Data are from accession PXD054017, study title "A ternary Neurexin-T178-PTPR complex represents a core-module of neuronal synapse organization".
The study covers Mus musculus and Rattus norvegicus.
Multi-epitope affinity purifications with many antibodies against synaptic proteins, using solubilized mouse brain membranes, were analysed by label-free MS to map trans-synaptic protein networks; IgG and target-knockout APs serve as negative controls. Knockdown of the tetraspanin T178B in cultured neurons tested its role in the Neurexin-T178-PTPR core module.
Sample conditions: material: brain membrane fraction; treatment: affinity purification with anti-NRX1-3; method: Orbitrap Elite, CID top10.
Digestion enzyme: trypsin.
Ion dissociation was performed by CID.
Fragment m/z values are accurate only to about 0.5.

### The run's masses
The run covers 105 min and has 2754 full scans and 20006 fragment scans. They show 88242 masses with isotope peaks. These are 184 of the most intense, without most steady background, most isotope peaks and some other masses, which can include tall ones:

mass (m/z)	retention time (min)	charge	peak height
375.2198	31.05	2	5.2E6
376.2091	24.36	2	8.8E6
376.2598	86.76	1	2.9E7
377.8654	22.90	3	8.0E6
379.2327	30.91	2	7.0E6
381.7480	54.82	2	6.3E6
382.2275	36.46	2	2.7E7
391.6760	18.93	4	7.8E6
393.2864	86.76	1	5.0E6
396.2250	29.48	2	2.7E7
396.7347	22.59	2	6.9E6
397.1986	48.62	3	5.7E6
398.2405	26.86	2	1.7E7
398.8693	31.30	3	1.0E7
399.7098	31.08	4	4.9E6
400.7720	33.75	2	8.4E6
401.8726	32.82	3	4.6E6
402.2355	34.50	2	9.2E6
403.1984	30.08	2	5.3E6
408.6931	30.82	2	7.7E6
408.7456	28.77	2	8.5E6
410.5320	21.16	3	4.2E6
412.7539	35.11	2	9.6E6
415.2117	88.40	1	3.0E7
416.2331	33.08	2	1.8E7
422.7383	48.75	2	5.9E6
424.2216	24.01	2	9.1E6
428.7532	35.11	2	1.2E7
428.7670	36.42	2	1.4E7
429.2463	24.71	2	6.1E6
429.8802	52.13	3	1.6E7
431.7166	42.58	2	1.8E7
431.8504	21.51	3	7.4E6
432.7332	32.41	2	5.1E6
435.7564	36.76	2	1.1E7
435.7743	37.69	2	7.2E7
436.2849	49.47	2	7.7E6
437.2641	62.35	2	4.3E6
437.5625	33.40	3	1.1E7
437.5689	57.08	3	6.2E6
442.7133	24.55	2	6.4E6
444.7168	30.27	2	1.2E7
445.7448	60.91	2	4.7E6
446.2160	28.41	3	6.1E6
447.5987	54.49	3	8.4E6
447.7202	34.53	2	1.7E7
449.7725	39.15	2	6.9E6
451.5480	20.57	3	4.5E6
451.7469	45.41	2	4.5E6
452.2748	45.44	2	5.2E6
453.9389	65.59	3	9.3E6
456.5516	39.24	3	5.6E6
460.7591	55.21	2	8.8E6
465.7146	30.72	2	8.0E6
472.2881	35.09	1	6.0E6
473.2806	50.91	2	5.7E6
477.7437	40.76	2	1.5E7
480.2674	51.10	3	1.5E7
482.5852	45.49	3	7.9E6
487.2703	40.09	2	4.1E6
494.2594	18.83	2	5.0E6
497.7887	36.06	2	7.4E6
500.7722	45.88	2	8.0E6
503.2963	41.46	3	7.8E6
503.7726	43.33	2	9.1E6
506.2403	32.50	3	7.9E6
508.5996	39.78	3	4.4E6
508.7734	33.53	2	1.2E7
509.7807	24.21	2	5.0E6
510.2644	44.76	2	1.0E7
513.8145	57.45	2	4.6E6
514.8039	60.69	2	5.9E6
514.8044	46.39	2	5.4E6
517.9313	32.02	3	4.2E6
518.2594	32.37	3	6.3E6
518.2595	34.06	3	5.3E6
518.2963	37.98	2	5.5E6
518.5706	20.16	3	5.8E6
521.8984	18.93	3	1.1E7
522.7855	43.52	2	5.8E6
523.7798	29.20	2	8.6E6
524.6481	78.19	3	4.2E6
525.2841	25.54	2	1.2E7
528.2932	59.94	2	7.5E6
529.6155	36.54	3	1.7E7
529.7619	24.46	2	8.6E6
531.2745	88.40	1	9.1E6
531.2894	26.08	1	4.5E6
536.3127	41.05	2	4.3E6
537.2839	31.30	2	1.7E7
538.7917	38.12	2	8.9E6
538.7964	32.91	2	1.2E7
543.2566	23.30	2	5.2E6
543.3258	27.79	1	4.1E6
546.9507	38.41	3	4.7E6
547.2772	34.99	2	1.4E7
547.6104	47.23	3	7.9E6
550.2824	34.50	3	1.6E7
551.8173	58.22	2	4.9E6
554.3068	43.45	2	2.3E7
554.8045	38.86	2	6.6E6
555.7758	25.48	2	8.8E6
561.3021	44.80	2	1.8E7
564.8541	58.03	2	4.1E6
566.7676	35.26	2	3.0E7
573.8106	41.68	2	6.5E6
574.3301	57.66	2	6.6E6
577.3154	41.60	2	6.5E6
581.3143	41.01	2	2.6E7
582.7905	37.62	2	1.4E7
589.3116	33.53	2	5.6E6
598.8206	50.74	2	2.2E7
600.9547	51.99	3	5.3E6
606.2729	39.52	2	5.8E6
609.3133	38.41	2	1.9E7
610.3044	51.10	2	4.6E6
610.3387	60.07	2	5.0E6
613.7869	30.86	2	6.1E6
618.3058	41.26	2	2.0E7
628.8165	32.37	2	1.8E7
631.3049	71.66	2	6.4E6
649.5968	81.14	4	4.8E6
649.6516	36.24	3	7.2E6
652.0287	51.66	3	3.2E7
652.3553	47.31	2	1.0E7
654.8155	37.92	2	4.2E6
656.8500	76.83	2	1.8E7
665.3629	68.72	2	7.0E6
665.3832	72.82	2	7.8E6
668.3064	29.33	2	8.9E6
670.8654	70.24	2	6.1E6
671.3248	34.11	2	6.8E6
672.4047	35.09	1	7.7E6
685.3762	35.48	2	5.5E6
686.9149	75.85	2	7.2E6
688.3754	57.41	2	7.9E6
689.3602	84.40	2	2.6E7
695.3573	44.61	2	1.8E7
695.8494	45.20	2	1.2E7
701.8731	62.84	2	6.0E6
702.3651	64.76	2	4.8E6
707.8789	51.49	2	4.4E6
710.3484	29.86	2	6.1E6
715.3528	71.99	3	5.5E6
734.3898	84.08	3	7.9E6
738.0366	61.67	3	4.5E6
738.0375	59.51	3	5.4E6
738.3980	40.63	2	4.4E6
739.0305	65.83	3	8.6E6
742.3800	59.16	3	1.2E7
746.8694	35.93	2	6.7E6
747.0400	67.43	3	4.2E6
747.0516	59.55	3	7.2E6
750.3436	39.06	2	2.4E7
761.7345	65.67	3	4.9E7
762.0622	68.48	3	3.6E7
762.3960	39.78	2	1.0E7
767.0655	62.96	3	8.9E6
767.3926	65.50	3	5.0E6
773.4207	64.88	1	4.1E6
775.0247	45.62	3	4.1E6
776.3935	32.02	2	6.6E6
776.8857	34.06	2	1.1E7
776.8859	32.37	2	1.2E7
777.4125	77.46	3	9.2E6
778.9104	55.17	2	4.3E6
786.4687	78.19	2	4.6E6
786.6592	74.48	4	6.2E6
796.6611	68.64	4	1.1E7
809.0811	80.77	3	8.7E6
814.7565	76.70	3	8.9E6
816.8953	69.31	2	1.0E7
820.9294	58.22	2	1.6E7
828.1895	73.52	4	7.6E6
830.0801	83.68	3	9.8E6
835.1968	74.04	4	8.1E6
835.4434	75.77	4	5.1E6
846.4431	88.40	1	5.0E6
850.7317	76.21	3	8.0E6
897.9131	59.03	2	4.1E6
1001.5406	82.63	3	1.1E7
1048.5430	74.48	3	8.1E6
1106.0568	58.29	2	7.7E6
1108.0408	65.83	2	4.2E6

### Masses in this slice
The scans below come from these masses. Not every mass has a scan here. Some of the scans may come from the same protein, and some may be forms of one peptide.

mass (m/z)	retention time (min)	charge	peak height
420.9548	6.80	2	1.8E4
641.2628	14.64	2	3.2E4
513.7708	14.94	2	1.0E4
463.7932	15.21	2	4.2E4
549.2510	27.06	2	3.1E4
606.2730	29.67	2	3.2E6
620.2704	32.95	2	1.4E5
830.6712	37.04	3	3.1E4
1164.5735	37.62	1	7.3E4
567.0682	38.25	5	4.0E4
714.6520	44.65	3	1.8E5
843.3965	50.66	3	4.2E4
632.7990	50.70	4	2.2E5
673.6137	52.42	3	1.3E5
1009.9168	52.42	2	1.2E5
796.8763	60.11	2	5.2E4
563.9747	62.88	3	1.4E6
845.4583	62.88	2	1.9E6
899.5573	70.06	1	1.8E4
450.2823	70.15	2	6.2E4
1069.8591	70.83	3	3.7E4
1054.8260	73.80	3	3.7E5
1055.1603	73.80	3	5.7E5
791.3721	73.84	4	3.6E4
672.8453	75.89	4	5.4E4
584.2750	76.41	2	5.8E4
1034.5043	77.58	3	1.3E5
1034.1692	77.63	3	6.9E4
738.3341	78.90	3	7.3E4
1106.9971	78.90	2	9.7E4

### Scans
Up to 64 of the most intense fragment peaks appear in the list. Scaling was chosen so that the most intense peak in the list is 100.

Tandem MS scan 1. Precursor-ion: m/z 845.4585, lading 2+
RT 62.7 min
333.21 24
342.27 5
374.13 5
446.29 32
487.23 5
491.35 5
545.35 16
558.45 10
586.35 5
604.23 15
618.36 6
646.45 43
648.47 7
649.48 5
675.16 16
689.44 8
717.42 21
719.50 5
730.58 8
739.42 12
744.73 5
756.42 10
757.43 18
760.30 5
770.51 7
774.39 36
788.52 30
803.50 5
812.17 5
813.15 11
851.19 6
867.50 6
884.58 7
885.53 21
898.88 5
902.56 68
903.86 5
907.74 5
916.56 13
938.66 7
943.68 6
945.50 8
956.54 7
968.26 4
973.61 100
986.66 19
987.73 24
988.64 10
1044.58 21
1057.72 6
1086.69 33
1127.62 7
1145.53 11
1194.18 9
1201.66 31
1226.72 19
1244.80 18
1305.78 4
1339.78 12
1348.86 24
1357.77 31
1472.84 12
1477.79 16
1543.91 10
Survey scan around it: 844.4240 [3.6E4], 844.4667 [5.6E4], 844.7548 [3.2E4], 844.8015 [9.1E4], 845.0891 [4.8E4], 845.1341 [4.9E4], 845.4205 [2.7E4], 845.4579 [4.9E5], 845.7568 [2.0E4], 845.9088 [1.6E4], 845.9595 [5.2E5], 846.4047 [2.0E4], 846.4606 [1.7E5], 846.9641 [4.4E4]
Peptide call: IVEFDLAQQTVIDAK, 0.99
Protein: Neurexophilin-1 (Nxph1, Q61200)
Fragment assignments: 333.21: y3 | 446.29: y4 | 545.35: y5 | 646.45: y6 | 774.39: y7 | 902.56: y8 | 973.61: y9 | 487.23: y9^2 | 1086.69: y10 | 1201.66: y11 | 1348.86: y12 | 675.16: y12^2 | 1477.79: y13 | 739.42: y13^2 | 342.27: b3 | 604.23: b5 | 717.42: b6 | 788.52: b7 | 916.56: b8 | 1044.58: b9 | 1145.53: b10 | 1244.80: b11 | 1357.77: b12 | 1472.84: b13 | 1543.91: b14 | 756.42: y7-18 | 757.43: y7-17 | 884.58: y8-18 | 885.53: y8-17 | 956.54: y9-17 | 730.58: y13-18^2 | 586.35: b5-18 | 770.51: b7-18 | 1127.62: b10-18 | 1226.72: b11-18 | 1339.78: b12-18 | 689.44: a6

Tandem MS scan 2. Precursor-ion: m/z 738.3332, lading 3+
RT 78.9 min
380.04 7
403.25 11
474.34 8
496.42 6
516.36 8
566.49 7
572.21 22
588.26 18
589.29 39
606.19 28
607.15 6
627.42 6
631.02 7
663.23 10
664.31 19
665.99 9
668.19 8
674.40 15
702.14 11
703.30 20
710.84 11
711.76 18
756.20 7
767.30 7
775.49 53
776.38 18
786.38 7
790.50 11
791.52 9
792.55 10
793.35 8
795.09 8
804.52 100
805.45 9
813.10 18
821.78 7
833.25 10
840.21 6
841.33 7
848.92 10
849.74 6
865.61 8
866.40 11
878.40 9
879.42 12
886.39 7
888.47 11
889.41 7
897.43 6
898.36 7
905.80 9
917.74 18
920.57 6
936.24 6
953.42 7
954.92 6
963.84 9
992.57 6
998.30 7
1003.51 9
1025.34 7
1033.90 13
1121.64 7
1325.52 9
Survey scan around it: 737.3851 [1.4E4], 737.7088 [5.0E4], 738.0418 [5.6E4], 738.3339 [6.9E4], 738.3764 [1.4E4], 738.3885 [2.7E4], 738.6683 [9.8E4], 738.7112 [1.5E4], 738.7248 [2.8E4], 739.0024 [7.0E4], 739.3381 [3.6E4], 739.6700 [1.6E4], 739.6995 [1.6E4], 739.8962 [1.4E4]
Peptide call: YDTPEPYSEQDLWDWLR, 0.99
Protein: Neurexophilin-1 (Nxph1, Q61200)
Fragment assignments: 474.34: y3 | 589.29: y4 | 775.49: y5 | 888.47: y6 | 1003.51: y7 | 566.49: y8^2 | 631.02: y9^2 | 674.40: y10^2 | 804.52: y12^2 | 917.74: y14^2 | 380.04: b3 | 606.19: b5 | 703.30: b6 | 866.40: b7 | 953.42: b8 | 1325.52: b11 | 663.23: b11^2 | 813.10: b13^2 | 963.84: b15^2 | 572.21: y4-17 | 588.26: b5-18 | 710.84: b12-18^2 | 607.15: b5 13C | 776.38: y5 13C | 889.41: y6 13C

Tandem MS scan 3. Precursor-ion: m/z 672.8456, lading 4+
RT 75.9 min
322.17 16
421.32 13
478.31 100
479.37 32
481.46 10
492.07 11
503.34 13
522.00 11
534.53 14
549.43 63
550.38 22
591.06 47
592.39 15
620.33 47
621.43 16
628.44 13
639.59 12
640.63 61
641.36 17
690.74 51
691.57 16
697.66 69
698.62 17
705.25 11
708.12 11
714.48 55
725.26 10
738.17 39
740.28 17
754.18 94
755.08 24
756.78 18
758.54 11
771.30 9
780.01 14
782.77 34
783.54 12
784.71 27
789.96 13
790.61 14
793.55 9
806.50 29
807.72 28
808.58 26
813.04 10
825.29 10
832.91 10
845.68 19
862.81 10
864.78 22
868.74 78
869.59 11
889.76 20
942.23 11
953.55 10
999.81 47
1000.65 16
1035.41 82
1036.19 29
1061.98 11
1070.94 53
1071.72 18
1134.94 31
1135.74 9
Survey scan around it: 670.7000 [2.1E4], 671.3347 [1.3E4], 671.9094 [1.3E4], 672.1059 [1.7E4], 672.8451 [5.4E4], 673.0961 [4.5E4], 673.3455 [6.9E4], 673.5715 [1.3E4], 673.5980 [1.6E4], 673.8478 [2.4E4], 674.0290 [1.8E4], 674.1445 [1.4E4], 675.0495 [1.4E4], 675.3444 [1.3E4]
Peptide call: HRPLAFDTELVNIGGDFDAAAGVFR, 0.99
Protein: Complement C1q tumor necrosis factor-related protein 4 (C1qtnf4, Q8R066)
Fragment assignments: 322.17: y2 | 421.32: y3 | 478.31: y4 | 549.43: y5 | 620.33: y6 | 806.50: y8 | 953.55: y9 | 534.53: b9^2 | 591.06: b10^2 | 640.63: b11^2 | 697.66: b12^2 | 754.18: b13^2 | 782.77: b14^2 | 868.74: b16^2 | 942.23: b17^2 | 999.81: b18^2 | 1035.41: b19^2 | 690.74: b19^3 | 1070.94: b20^2 | 714.48: b20^3 | 738.17: b21^3 | 1134.94: b22^2 | 479.37: y4 13C | 550.38: y5 13C | 621.43: y6 13C

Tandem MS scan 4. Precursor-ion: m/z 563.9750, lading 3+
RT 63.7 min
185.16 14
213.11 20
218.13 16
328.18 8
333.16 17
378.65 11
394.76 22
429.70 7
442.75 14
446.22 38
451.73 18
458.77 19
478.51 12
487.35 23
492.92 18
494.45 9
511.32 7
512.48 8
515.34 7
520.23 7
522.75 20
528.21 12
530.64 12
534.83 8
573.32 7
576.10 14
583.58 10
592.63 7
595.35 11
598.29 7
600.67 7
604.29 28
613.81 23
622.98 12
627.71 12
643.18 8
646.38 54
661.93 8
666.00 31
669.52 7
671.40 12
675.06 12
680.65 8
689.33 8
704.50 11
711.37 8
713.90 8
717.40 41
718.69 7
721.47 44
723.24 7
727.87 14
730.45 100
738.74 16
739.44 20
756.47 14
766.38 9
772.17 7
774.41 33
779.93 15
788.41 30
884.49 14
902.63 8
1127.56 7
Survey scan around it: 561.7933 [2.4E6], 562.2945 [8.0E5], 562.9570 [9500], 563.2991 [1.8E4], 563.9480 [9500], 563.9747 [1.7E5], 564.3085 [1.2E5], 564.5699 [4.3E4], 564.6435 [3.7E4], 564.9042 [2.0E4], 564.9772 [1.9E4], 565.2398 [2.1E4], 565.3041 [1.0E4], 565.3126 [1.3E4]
The same neutral mass as scan 1, at another charge. The peaks in common include that scan's y3, y4, y6, y7, y8, y9^2, y12^2 and y13^2.
Peptide call: IVEFDLAQQTVIDAK, 0.99
Protein: Neurexophilin-1 (Nxph1, Q61200)
Fragment assignments: 218.13: y2 | 333.16: y3 | 446.22: y4 | 646.38: y6 | 774.41: y7 | 902.63: y8 | 451.73: y8^2 | 487.35: y9^2 | 675.06: y12^2 | 739.44: y13^2 | 213.11: b2 | 604.29: b5 | 717.40: b6 | 788.41: b7 | 394.76: b7^2 | 458.77: b8^2 | 522.75: b9^2 | 573.32: b10^2 | 622.98: b11^2 | 884.49: y8-18 | 442.75: y8-18^2 | 534.83: y10-18^2 | 666.00: y12-18^2 | 730.45: y13-18^2 | 779.93: y14-18^2 | 1127.56: b10-18 | 613.81: b11-18^2 | 727.87: b13-18^2 | 185.16: a2 | 689.33: a6

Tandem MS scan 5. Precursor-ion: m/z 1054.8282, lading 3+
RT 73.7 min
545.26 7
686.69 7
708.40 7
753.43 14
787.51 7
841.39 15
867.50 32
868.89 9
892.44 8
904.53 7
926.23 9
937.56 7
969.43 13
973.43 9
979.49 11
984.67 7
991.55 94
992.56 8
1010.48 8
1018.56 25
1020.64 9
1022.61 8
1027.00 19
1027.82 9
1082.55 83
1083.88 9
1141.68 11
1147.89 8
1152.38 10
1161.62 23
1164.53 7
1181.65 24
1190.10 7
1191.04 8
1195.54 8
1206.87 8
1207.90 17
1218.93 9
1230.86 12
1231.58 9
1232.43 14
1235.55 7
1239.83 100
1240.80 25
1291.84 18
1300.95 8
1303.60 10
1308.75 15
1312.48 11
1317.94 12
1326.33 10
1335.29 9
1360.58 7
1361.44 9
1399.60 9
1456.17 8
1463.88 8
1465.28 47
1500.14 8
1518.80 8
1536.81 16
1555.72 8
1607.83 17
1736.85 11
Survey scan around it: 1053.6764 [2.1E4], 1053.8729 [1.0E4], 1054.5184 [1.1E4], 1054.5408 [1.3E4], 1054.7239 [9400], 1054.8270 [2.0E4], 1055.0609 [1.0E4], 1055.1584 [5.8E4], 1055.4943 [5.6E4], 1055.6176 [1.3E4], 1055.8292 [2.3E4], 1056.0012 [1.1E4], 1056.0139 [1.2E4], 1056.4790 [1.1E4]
Peptide call: TLGYQYDPEQLDLAENMVSQNDGSFISK, 0.90
Protein: Nectin-1 (Nectin1, Q9JKF6)
Fragment assignments: 753.43: y7 | 867.50: y8 | 1082.55: y10 | 1181.65: y11 | 1555.72: y14 | 984.67: y18^2 | 1161.62: y21^2 | 1218.93: y22^2 | 1300.95: y23^2 | 841.39: b7 | 1195.54: b10 | 1308.75: b11 | 1536.81: b13 | 1607.83: b14 | 1736.85: b15 | 868.89: b15^2 | 926.23: b16^2 | 991.55: b17^2 | 1335.29: b24^2 | 1465.28: b26^2 | 1164.53: y11-17 | 545.26: b5-18 | 708.40: b6-18 | 1518.80: b13-18 | 1326.33: b24-18^2 | 1456.17: b26-18^2 | 1291.84: b23^2 or y23-18^2

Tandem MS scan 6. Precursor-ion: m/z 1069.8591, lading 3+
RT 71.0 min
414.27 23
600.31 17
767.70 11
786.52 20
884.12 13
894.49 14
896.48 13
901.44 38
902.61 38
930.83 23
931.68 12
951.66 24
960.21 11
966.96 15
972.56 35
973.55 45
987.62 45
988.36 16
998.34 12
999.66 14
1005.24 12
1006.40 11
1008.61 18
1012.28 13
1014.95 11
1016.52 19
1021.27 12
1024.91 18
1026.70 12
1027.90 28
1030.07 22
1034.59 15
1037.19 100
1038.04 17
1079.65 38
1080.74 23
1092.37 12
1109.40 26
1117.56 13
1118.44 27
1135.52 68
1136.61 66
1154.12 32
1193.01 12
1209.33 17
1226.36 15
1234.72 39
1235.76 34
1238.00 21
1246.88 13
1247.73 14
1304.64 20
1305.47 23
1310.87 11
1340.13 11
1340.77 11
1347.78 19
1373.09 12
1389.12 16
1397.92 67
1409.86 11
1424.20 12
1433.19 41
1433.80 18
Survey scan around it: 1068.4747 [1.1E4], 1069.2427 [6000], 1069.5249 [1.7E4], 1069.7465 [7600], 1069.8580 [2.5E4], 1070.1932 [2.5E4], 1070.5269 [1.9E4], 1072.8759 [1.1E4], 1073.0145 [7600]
Peptide call: no confident match

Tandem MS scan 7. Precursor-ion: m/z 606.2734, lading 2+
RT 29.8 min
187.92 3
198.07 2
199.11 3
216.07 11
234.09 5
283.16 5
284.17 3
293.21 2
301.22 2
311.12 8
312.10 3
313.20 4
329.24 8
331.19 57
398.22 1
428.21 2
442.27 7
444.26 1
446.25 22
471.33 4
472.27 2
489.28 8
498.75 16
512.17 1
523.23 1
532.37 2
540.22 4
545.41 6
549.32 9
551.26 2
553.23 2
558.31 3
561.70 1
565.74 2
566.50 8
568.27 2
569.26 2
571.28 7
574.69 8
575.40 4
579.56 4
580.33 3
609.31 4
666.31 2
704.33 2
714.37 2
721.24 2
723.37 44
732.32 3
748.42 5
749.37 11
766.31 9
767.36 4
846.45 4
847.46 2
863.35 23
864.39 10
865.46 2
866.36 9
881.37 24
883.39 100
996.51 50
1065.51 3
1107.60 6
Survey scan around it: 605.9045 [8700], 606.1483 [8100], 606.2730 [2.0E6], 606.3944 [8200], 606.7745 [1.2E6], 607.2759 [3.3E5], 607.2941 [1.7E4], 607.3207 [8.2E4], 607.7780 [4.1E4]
Peptide call: NTLC[Carbamidomethyl]NYDPSK, 0.99
Protein: Neurexophilin-1 (Nxph1, Q61200)
Fragment assignments: 234.09: y2 | 331.19: y3 | 446.25: y4 | 609.31: y5 | 723.37: y6 | 883.39: y7 | 442.27: y7^2 | 996.51: y8 | 498.75: y8^2 | 549.32: y9^2 | 216.07: b2 | 329.24: b3 | 489.28: b4 | 766.31: b6 | 881.37: b7 | 1065.51: b9 | 313.20: y3-18 | 866.36: y7-17 | 540.22: y9-18^2 | 199.11: b2-17 | 311.12: b3-18 | 471.33: b4-18 | 748.42: b6-18 | 749.37: b6-17 | 863.35: b7-18 | 301.22: a3 | 767.36: b6 13C | 864.39: b7-18 13C

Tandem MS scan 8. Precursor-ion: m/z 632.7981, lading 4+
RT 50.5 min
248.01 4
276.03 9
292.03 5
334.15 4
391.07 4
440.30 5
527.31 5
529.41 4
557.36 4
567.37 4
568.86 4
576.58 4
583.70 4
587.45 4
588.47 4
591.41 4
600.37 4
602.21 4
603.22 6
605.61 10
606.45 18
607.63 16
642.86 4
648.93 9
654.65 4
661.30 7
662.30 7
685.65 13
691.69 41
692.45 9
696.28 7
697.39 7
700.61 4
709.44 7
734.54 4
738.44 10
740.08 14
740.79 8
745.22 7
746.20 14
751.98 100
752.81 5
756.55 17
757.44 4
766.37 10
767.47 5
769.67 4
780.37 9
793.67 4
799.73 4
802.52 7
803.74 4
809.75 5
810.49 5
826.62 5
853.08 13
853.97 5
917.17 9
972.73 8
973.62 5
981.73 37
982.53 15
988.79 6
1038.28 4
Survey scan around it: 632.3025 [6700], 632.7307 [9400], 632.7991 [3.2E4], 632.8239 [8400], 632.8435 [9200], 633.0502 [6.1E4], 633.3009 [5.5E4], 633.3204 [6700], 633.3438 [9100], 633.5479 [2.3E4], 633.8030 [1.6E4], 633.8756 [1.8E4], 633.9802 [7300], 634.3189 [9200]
Peptide call: TC[Propionamide]YQEQTQSHVSWLC[Carbamidomethyl]SKPFK, 0.85
Protein: Neurexophilin-1 (Nxph1, Q61200)
Fragment assignments: 606.45: y5 | 766.37: y6 | 738.44: y12^2 | 802.52: y13^2 | 853.08: y14^2 | 917.17: y15^2 | 981.73: y16^2 | 751.98: y18^3 | 276.03: b2 | 567.37: b4 | 696.28: b5 | 972.73: y16-18^2 | 248.01: a2 | 691.69: y17-18^3 or y17-17^3 | 767.47: y6 13C

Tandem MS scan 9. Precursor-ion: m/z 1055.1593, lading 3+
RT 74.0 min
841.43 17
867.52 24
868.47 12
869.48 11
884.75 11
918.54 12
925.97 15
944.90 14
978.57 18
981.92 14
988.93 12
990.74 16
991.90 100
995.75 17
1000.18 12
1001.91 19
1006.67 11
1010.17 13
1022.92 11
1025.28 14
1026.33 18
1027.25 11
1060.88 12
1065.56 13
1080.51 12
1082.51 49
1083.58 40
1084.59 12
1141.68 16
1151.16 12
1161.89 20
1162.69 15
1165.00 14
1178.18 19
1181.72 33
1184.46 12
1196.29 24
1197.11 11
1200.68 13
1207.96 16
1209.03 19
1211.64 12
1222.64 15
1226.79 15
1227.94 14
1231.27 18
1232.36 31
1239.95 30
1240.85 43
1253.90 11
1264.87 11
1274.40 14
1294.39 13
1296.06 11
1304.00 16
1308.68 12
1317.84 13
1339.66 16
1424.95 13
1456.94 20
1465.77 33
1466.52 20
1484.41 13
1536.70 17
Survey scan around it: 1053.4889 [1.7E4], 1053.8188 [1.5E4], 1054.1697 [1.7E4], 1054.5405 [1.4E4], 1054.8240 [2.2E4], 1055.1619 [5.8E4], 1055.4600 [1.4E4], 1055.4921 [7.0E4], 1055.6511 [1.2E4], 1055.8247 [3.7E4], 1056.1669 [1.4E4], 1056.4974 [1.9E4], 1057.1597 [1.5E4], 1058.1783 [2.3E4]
Peptide call: TLGYQYDPEQLDLAENMVSQNDGSFISK with an M+1 precursor, 0.85
Protein: Nectin-1 (Nectin1, Q9JKF6)
Fragment assignments: 867.52: y8 | 1082.51: y10 | 1181.72: y11 | 1161.89: y21^2 | 841.43: b7 | 1308.68: b11 | 1536.70: b13 | 925.97: b16^2 | 991.90: b17^2 | 1065.56: y10-17 | 868.47: y8 13C | 1083.58: y10 13C

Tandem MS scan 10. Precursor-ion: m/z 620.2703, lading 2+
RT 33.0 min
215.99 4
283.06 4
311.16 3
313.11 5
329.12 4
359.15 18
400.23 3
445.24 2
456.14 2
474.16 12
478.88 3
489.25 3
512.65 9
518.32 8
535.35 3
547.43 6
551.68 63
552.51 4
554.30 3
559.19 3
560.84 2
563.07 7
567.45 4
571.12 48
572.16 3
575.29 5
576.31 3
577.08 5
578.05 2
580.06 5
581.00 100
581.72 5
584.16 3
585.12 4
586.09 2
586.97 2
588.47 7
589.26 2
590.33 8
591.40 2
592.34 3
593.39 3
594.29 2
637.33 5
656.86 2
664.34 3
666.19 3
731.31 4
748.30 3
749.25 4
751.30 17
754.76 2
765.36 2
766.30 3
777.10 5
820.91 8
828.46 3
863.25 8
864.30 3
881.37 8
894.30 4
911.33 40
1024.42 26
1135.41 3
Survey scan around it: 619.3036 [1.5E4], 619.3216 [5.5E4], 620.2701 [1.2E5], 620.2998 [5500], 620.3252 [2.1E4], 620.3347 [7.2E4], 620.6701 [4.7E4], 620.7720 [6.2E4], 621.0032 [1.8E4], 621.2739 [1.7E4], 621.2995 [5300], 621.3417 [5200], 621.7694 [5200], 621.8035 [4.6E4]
Against scan 7, this peptide measures about 27.99 Da heavier. Recurring here: scan 7's b2, b3, b4, b6 and b7. Shifted by that mass: scan 7's y3 to 359.15, y4 to 474.16, y5 to 637.33, y6 to 751.30, y7 to 911.33.
Peptide call: NTLC[Carbamidomethyl]NYDPS[Formyl]K, 0.90
Protein: Neurexophilin-1 (Nxph1, Q61200)
Fragment assignments: 359.15: y3 | 474.16: y4 | 637.33: y5 | 751.30: y6 | 911.33: y7 | 1024.42: y8 | 512.65: y8^2 | 215.99: b2 | 329.12: b3 | 489.25: b4 | 766.30: b6 | 881.37: b7 | 894.30: y7-17 | 311.16: b3-18 | 748.30: b6-18 | 749.25: b6-17 | 863.25: b7-18

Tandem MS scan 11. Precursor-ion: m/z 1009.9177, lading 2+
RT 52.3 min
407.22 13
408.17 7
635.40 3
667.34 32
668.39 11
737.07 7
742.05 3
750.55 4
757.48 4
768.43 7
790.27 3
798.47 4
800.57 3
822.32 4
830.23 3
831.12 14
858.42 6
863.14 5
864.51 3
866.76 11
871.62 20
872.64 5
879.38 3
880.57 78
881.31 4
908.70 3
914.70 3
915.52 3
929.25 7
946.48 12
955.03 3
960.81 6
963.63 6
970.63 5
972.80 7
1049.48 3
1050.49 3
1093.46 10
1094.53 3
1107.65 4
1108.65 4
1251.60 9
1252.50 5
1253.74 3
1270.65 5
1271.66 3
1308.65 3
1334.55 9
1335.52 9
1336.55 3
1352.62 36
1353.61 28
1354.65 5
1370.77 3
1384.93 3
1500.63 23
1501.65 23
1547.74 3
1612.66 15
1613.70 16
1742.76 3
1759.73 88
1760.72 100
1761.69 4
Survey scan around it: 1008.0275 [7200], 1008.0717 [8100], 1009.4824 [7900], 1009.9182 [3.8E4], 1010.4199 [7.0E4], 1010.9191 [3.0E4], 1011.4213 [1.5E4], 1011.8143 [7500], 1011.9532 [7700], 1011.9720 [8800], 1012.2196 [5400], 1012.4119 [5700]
Peptide call: VC[Carbamidomethyl]PDYNYHSDTPYFPSG, 0.99
Protein: Neurexophilin-1 (Nxph1, Q61200)
Fragment assignments: 407.22: y4 | 667.34: y6 | 768.43: y7 | 1107.65: y10 | 1270.65: y11 | 1547.74: y13 | 1759.73: y15 | 635.40: b5 | 1049.48: b8 | 1251.60: b10 | 1352.62: b11 | 1612.66: b13 | 1334.55: b11-18 | 1335.52: b11-17 | 871.62: y15-18^2 or b14-18^2 | 880.57: y15^2 or b14^2 | 668.39: y6 13C | 1271.66: y11 13C | 1336.55: b11-17 13C | 1353.61: b11 13C | 1613.70: b13 13C | 1760.72: y15 13C

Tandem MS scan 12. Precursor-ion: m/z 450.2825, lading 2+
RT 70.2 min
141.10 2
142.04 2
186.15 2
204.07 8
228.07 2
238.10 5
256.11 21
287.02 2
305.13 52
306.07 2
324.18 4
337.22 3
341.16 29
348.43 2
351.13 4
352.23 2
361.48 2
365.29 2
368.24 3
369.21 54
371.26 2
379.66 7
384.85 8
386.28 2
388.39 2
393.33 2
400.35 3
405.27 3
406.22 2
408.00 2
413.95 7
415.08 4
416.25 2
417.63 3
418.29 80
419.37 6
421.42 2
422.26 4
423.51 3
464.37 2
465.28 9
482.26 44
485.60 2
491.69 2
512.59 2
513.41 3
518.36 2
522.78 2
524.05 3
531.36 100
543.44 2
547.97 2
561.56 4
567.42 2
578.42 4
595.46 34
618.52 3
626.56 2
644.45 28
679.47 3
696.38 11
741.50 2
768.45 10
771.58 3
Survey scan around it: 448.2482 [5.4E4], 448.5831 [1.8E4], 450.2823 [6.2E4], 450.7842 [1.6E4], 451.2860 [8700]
Peptide call: [Formyl]-LNLLITGK, 0.85
Protein: Neurexophilin-1 (Nxph1, Q61200) (or a close relative)
Fragment assignments: 204.07: y2 | 305.13: y3 | 418.29: y4 | 531.36: y5 | 644.45: y6 | 142.04: b1 | 256.11: b2 | 369.21: b3 | 482.26: b4 | 595.46: b5 | 696.38: b6 | 513.41: y5-18 | 741.50: y7-17 | 238.10: b2-18 | 351.13: b3-18 | 465.28: b4-17 | 578.42: b5-17 | 679.47: b6-17 | 228.07: a2 | 341.16: a3 | 419.37: y4 13C

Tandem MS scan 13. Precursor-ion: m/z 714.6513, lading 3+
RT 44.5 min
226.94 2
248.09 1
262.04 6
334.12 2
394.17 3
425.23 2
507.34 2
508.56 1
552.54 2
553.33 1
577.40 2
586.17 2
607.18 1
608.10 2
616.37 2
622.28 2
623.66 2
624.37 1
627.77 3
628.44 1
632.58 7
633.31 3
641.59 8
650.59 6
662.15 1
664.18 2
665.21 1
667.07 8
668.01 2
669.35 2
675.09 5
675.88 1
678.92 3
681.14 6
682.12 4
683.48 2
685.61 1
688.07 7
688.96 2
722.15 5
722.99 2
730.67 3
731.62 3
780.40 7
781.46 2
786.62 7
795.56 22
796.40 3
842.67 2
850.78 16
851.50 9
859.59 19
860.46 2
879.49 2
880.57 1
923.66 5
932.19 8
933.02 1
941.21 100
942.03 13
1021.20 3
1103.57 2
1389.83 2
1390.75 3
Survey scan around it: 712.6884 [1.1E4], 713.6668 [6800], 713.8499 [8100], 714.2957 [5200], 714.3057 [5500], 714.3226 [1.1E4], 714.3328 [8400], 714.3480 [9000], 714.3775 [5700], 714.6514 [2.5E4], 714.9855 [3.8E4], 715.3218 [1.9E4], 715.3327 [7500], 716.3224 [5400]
Peptide call: TC[Carbamidomethyl]YQEQTQSHVSWLC[Carbamidomethyl]SK, 0.99
Protein: Neurexophilin-1 (Nxph1, Q61200)
Fragment assignments: 394.17: y3 | 507.34: y4 | 780.40: y6 | 667.07: y11^2 | 730.67: y12^2 | 795.56: y13^2 | 859.59: y14^2 | 941.21: y15^2 | 627.77: y15^3 | 681.14: y16^3 | 262.04: b2 | 632.58: b10^2 | 932.19: y15-18^2 | 850.78: y14-18^2 or y14-17^2 | 781.46: y6 13C

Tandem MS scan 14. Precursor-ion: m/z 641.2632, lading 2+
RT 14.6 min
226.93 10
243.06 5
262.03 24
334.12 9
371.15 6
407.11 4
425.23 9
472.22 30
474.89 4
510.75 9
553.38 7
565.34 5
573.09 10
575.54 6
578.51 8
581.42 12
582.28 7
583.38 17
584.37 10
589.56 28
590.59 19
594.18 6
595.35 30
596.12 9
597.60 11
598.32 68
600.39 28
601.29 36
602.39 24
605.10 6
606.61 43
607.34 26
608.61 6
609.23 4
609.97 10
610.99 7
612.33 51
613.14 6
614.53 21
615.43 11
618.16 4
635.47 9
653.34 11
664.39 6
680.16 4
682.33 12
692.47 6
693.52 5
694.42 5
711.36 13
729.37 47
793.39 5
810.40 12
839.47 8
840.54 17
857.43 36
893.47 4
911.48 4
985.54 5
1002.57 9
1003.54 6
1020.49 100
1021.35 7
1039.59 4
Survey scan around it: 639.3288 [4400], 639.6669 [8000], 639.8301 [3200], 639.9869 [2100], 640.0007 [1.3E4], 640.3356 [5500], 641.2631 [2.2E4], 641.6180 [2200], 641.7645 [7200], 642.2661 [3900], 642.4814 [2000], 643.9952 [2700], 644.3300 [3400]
Peptide call: TC[Carbamidomethyl]YQEQTQSH, 0.99
Protein: Neurexophilin-1 (Nxph1, Q61200)
Fragment assignments: 243.06: y2 | 371.15: y3 | 472.22: y4 | 600.39: y5 | 729.37: y6 | 857.43: y7 | 1020.49: y8 | 510.75: y8^2 | 262.03: b2 | 425.23: b3 | 553.38: b4 | 682.33: b5 | 810.40: b6 | 911.48: b7 | 1039.59: b8 | 583.38: y5-17 | 711.36: y6-18 | 839.47: y7-18 | 1002.57: y8-18 | 407.11: b3-18 | 664.39: b5-18 | 793.39: b6-17 | 893.47: b7-18 | 1021.35: y8 13C

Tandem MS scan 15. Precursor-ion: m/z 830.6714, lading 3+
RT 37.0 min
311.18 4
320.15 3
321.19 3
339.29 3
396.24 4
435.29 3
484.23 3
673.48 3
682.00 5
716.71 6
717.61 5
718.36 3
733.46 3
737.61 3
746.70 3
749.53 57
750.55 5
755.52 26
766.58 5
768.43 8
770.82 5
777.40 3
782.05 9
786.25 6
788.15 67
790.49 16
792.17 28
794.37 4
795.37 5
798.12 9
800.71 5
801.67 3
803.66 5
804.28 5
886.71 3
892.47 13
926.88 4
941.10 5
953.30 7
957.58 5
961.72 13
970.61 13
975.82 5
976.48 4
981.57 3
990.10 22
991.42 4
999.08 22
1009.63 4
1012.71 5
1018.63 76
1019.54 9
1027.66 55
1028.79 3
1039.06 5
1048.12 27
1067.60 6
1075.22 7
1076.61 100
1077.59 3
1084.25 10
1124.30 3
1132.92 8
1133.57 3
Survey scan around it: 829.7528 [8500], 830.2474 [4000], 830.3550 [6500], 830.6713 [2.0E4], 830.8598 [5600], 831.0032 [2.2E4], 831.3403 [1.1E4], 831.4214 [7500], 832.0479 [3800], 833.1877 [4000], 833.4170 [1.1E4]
Peptide call: AGPLGGSS[Phospho]YEEEEEEEGGGGGERK, 0.30 or AGPLGGS[Phospho]SYEEEEEEEGGGGGERK, 0.05
The peaks do not settle the modification site.
Protein: Nectin-1 (Nectin1, Q9JKF6), if the peptide is right
Fragment assignments (top candidate): 682.00: y13^2 | 892.47: y16^2 | 975.82: y17^2 | 1048.12: y19^2 | 1076.61: y20^2 | 1132.92: y21^2 | 788.15: y22^3 | 339.29: b4 | 396.24: b5 | 926.88: y17-98^2 | 970.61: y18-98^2 | 999.08: y19-98^2 | 1027.66: y20-98^2 | 1084.25: y21-98^2 | 435.29: b6-18 | 749.53: b14-18^2 | 755.52: y22-98^3 or y21^3 | 798.12: prec-98^3

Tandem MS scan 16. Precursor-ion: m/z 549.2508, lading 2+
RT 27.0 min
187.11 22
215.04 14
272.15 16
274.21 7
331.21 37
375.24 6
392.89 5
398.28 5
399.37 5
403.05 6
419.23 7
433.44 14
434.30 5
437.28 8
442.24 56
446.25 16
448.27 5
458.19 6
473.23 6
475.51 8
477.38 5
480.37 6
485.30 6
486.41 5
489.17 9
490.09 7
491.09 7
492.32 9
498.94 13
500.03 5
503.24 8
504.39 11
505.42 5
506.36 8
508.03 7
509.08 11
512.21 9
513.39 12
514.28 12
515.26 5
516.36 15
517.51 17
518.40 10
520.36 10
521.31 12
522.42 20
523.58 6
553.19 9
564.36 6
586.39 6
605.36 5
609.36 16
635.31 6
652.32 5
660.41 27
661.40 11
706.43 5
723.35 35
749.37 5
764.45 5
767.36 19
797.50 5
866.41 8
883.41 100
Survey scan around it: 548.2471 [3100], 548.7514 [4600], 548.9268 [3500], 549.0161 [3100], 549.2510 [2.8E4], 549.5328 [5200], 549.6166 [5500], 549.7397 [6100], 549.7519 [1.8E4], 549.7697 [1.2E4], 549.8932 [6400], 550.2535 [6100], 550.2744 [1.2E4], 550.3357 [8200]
Relative to scan 7, the neutral mass is about 114.05 Da lighter. The peaks in common include that scan's y3, y4, y5, y6, y7, y7^2 and y8^2. Moved by the same mass: that scan's b3 to 215.04 (b2 here), b4 to 375.24 (b3 here), b6 to 652.32 (b5 here), b7 to 767.36 (b6 here).
Peptide call: TLC[Carbamidomethyl]NYDPSK, 0.99
Protein: Neurexophilin-1 (Nxph1, Q61200)
Fragment assignments: 331.21: y3 | 446.25: y4 | 609.36: y5 | 723.35: y6 | 883.41: y7 | 442.24: y7^2 | 498.94: y8^2 | 215.04: b2 | 375.24: b3 | 489.17: b4 | 652.32: b5 | 767.36: b6 | 706.43: y6-17 | 635.31: b5-17 | 749.37: b6-18 | 187.11: a2

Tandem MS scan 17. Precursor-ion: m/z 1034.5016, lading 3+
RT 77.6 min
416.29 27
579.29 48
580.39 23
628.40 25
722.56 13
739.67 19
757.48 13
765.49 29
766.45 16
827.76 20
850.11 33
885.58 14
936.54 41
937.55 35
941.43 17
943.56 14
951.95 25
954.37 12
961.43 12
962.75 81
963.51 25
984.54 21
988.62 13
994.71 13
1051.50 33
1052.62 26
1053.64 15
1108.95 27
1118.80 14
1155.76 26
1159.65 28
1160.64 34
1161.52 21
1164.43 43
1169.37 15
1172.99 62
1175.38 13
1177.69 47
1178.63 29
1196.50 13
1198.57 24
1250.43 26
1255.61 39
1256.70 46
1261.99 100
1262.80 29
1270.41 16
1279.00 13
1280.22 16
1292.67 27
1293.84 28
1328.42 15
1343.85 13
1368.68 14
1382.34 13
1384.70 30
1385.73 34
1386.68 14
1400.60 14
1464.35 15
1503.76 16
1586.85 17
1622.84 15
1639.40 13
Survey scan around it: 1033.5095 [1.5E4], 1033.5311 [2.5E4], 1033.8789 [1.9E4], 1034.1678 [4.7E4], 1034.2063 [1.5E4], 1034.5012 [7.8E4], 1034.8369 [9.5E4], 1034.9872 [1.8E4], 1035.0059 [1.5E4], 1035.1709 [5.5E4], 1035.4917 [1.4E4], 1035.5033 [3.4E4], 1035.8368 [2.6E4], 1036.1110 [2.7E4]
Peptide call: no confident match

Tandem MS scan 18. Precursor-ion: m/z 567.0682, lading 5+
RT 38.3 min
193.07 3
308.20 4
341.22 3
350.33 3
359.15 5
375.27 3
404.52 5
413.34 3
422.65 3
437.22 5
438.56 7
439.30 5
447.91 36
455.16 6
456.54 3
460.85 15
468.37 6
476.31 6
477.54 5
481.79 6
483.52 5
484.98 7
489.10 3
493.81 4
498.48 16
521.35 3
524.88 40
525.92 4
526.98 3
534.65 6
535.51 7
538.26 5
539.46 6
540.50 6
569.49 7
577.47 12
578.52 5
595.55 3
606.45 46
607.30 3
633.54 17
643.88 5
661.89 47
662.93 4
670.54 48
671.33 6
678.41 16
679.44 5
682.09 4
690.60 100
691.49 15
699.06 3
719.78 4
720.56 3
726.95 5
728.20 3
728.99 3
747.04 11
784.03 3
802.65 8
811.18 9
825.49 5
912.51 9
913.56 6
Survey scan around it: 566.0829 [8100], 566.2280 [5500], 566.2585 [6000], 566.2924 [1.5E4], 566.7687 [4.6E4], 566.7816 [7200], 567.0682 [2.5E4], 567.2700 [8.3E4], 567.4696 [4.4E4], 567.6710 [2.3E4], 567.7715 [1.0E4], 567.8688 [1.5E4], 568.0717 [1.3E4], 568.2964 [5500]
Peptide call: AGIPQHHPPMAQNLQYPDDSDDEKK, 0.90
Protein: Nectin-1 (Nectin1, Q9JKF6)
Fragment assignments: 524.88: y9^2 | 606.45: y10^2 | 670.54: y11^2 | 726.95: y12^2 | 784.03: y13^2 | 633.54: b12^2 | 690.60: b13^2 | 460.85: b13^3 | 747.04: b14^2 | 498.48: b14^3 | 811.18: b15^2

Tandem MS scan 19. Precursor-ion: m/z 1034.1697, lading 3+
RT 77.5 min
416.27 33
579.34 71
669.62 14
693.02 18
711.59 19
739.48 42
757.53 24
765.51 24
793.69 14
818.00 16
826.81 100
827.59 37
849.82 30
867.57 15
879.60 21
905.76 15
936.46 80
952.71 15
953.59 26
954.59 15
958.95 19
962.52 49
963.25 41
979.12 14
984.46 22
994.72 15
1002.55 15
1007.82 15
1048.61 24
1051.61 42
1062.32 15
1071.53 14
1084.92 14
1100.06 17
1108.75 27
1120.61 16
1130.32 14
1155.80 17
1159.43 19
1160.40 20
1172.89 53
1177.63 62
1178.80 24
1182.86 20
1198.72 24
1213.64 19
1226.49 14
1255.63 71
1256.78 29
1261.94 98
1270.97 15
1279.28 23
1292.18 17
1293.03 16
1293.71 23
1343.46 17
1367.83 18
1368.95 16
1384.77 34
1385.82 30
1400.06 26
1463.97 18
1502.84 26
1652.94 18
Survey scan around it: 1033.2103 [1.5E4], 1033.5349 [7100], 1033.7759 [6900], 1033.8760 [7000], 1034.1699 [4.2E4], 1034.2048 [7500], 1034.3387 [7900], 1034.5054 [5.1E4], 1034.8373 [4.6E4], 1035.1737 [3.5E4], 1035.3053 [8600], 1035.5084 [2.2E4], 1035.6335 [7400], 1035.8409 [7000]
Peptide call: ESLTLNVQYEPEVTIEGFDGNWYLQR, 0.99
Protein: Nectin-1 (Nectin1, Q9JKF6)
Fragment assignments: 416.27: y3 | 579.34: y4 | 765.51: y5 | 879.60: y6 | 936.46: y7 | 1051.61: y8 | 1198.72: y9 | 1255.63: y10 | 1384.77: y11 | 693.02: y11^2 | 849.82: y14^2 | 962.52: y16^2 | 1108.75: y18^2 | 1172.89: y19^2 | 1279.28: y21^2 | 757.53: b7 | 1048.61: b9 | 1177.63: b10 | 1502.84: b13 | 1261.94: b22^2 | 1343.46: b23^2 | 1400.06: b24^2 | 1463.97: b25^2 | 953.59: y16-18^2 | 739.48: b7-18 | 867.57: b8-18 | 793.69: b14-18^2 | 1178.80: b10 13C | 1256.78: y10 13C | 1385.82: y11 13C

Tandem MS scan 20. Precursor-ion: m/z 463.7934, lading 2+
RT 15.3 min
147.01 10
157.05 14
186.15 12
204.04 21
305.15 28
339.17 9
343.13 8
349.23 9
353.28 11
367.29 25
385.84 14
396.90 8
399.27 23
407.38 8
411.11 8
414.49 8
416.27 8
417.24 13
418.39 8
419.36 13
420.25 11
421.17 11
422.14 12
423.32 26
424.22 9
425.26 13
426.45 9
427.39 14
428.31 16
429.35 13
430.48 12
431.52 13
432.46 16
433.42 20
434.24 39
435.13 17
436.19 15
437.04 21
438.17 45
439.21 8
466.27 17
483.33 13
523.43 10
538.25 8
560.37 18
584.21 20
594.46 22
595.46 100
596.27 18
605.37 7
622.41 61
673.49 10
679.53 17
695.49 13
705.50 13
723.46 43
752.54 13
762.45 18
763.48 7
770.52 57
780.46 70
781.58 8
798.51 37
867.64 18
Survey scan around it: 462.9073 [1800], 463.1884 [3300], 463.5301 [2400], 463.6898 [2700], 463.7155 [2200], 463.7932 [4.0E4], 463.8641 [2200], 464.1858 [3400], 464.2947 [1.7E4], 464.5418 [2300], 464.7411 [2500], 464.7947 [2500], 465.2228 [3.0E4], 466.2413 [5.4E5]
Peptide call: RPIVK[Formyl]TGK, 0.90
Protein: Neurexophilin-1 (Nxph1, Q61200) (or a close relative)
Fragment assignments: 147.01: y1 | 204.04: y2 | 305.15: y3 | 560.37: y5 | 673.49: y6 | 770.52: y7 | 385.84: y7^2 | 367.29: b3 | 466.27: b4 | 622.41: b5 | 723.46: b6 | 780.46: b7 | 186.15: y2-18 | 349.23: b3-18 | 605.37: b5-17 | 705.50: b6-18 | 762.45: b7-18 | 339.17: a3 | 781.58: b7 13C

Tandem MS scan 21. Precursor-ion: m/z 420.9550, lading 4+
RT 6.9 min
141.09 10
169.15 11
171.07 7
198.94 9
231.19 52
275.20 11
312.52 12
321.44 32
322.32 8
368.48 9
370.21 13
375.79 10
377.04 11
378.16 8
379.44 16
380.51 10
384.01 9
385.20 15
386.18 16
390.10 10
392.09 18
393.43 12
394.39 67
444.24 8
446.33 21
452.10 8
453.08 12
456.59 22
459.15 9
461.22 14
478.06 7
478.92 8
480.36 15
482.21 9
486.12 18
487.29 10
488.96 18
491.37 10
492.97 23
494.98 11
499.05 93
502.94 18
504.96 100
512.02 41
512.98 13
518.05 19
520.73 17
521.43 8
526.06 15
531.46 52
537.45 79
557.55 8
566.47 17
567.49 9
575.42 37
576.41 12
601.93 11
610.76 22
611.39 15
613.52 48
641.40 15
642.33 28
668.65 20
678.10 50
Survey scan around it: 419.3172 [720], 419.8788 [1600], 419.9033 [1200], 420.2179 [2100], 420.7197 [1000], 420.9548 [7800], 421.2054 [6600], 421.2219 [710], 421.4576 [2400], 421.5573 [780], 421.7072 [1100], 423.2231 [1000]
Peptide call: APGTEGQQHQAN[Deamidated]GEKK, 0.90
Protein: Protein lifeguard 2 (Faim2, Q8K097)
Fragment assignments: 275.20: y2 | 461.22: y4 | 231.19: y4^2 | 520.73: y9^2 | 613.52: y11^2 | 678.10: y12^2 | 504.96: y14^3 | 537.45: y15^3 | 169.15: b2 | 641.40: b7 | 385.20: b8^2 | 518.05: b10^2 | 610.76: b12^2 | 141.09: a2

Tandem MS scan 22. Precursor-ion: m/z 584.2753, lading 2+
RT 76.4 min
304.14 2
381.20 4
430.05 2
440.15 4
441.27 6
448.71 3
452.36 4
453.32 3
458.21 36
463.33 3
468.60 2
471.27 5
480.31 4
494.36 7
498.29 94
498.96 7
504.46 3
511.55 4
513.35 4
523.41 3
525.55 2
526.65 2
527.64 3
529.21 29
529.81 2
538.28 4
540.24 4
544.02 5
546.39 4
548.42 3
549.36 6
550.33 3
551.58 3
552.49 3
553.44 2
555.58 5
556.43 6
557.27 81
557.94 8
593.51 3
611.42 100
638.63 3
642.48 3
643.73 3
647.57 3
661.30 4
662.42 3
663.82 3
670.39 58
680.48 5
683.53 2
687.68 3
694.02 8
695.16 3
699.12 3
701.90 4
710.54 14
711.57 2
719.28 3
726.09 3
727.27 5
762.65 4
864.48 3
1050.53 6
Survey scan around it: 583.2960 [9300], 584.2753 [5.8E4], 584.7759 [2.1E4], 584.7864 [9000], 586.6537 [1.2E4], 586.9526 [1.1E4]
Peptide call: [Gln->pyro-Glu]-QC[Carbamidomethyl]WVLGHWV, 0.99
Protein: Germ cell-specific gene 1-like protein (Gsg1l, D3Z7H4)
Fragment assignments: 304.14: y2 | 498.29: y4 | 611.42: y5 | 710.54: y6 | 458.21: b3 | 557.27: b4 | 670.39: b5 | 864.48: b7 | 1050.53: b8 | 480.31: y4-18 | 440.15: b3-18 | 540.24: b4-17 | 529.21: y8^2 or a4 | 711.57: y6 13C

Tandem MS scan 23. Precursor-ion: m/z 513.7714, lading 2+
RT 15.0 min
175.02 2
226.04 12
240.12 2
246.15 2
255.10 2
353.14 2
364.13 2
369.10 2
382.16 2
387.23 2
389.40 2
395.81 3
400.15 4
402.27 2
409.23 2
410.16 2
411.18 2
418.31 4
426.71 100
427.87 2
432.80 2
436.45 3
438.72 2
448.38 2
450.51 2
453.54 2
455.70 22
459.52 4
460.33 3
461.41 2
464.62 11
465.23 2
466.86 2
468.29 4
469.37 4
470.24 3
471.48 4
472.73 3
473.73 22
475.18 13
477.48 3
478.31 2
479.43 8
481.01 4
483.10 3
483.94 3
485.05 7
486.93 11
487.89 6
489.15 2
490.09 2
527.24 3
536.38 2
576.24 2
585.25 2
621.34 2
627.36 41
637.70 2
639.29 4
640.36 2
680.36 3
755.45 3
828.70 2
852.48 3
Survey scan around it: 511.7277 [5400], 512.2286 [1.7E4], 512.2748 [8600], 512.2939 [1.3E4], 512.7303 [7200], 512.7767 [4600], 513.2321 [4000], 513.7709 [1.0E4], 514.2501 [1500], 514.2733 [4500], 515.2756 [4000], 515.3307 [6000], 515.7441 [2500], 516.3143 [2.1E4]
Peptide call: SSPQPAAAAAR, 0.99
Protein: RIKEN cDNA B630019K06 gene (B630019K06Rik, Q7TNS5)
Fragment assignments: 246.15: y2 | 627.36: y7 | 755.45: y8 | 426.71: y9^2 | 400.15: b4 | 639.29: b7 | 382.16: b4-18 | 621.34: b7-18 | 640.36: b7 13C

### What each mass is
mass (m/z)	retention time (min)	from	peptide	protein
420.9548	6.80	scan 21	APGTEGQQHQAN[Deamidated]GEKK	Faim2
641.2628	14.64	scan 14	TC[Carbamidomethyl]YQEQTQSH	Nxph1
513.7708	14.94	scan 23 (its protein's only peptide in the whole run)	SSPQPAAAAAR	RIKEN cDNA B630019K06 gene (Q7TNS5) (rests on one peptide)
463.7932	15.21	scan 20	RPIVK[Formyl]TGK	Nxph1 (or a close relative)
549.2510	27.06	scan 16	TLC[Carbamidomethyl]NYDPSK	Nxph1
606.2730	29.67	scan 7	NTLC[Carbamidomethyl]NYDPSK	Nxph1
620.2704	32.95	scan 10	NTLC[Carbamidomethyl]NYDPS[Formyl]K	Nxph1
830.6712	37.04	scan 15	AGPLGGSS[Phospho]YEEEEEEEGGGGGERK (only a guess)	Nectin1, if the peptide is right
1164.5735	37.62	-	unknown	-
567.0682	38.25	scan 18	AGIPQHHPPMAQNLQYPDDSDDEKK	Nectin1
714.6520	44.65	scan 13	TC[Carbamidomethyl]YQEQTQSHVSWLC[Carbamidomethyl]SK	Nxph1
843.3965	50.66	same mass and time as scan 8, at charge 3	TC[Propionamide]YQEQTQSHVSWLC[Carbamidomethyl]SKPFK	Nxph1
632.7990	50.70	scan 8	TC[Propionamide]YQEQTQSHVSWLC[Carbamidomethyl]SKPFK	Nxph1
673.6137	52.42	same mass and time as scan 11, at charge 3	VC[Carbamidomethyl]PDYNYHSDTPYFPSG	Nxph1
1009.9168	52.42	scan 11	VC[Carbamidomethyl]PDYNYHSDTPYFPSG	Nxph1
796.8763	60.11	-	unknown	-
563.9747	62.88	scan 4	IVEFDLAQQTVIDAK	Nxph1
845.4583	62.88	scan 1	IVEFDLAQQTVIDAK	Nxph1
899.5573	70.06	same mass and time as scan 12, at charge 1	[Formyl]-LNLLITGK	Nxph1 (or a close relative)
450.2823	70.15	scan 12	[Formyl]-LNLLITGK	Nxph1 (or a close relative)
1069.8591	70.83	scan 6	unknown	-
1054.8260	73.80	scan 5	TLGYQYDPEQLDLAENMVSQNDGSFISK	Nectin1
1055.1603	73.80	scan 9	TLGYQYDPEQLDLAENMVSQNDGSFISK with an M+1 precursor	Nectin1
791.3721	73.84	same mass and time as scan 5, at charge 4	TLGYQYDPEQLDLAENMVSQNDGSFISK	Nectin1
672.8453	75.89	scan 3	HRPLAFDTELVNIGGDFDAAAGVFR	C1qtnf4
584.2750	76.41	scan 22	[Gln->pyro-Glu]-QC[Carbamidomethyl]WVLGHWV	Gsg1l
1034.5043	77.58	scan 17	unknown	-
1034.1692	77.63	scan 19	ESLTLNVQYEPEVTIEGFDGNWYLQR	Nectin1
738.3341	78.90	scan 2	YDTPEPYSEQDLWDWLR	Nxph1
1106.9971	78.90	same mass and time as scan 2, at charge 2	YDTPEPYSEQDLWDWLR	Nxph1

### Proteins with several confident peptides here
- Scans 1, 2, 4, 7, 8, 10, 11, 12, 13, 14, 16 and 20: 10 peptides of Neurexophilin-1 (Nxph1, Q61200). These scans cover residues 76-92, 107-114, 133-140, 173-187, 207-236 and 255-271 of its 271 residues. 2 of the peptides could also come from a close relative.
- Scans 5, 9, 18 and 19: 3 peptides of Nectin-1 (Nectin1, Q9JKF6). These scans cover residues 237-262, 402-426 and 483-510 of its 515 residues. Scan 15 may belong here too.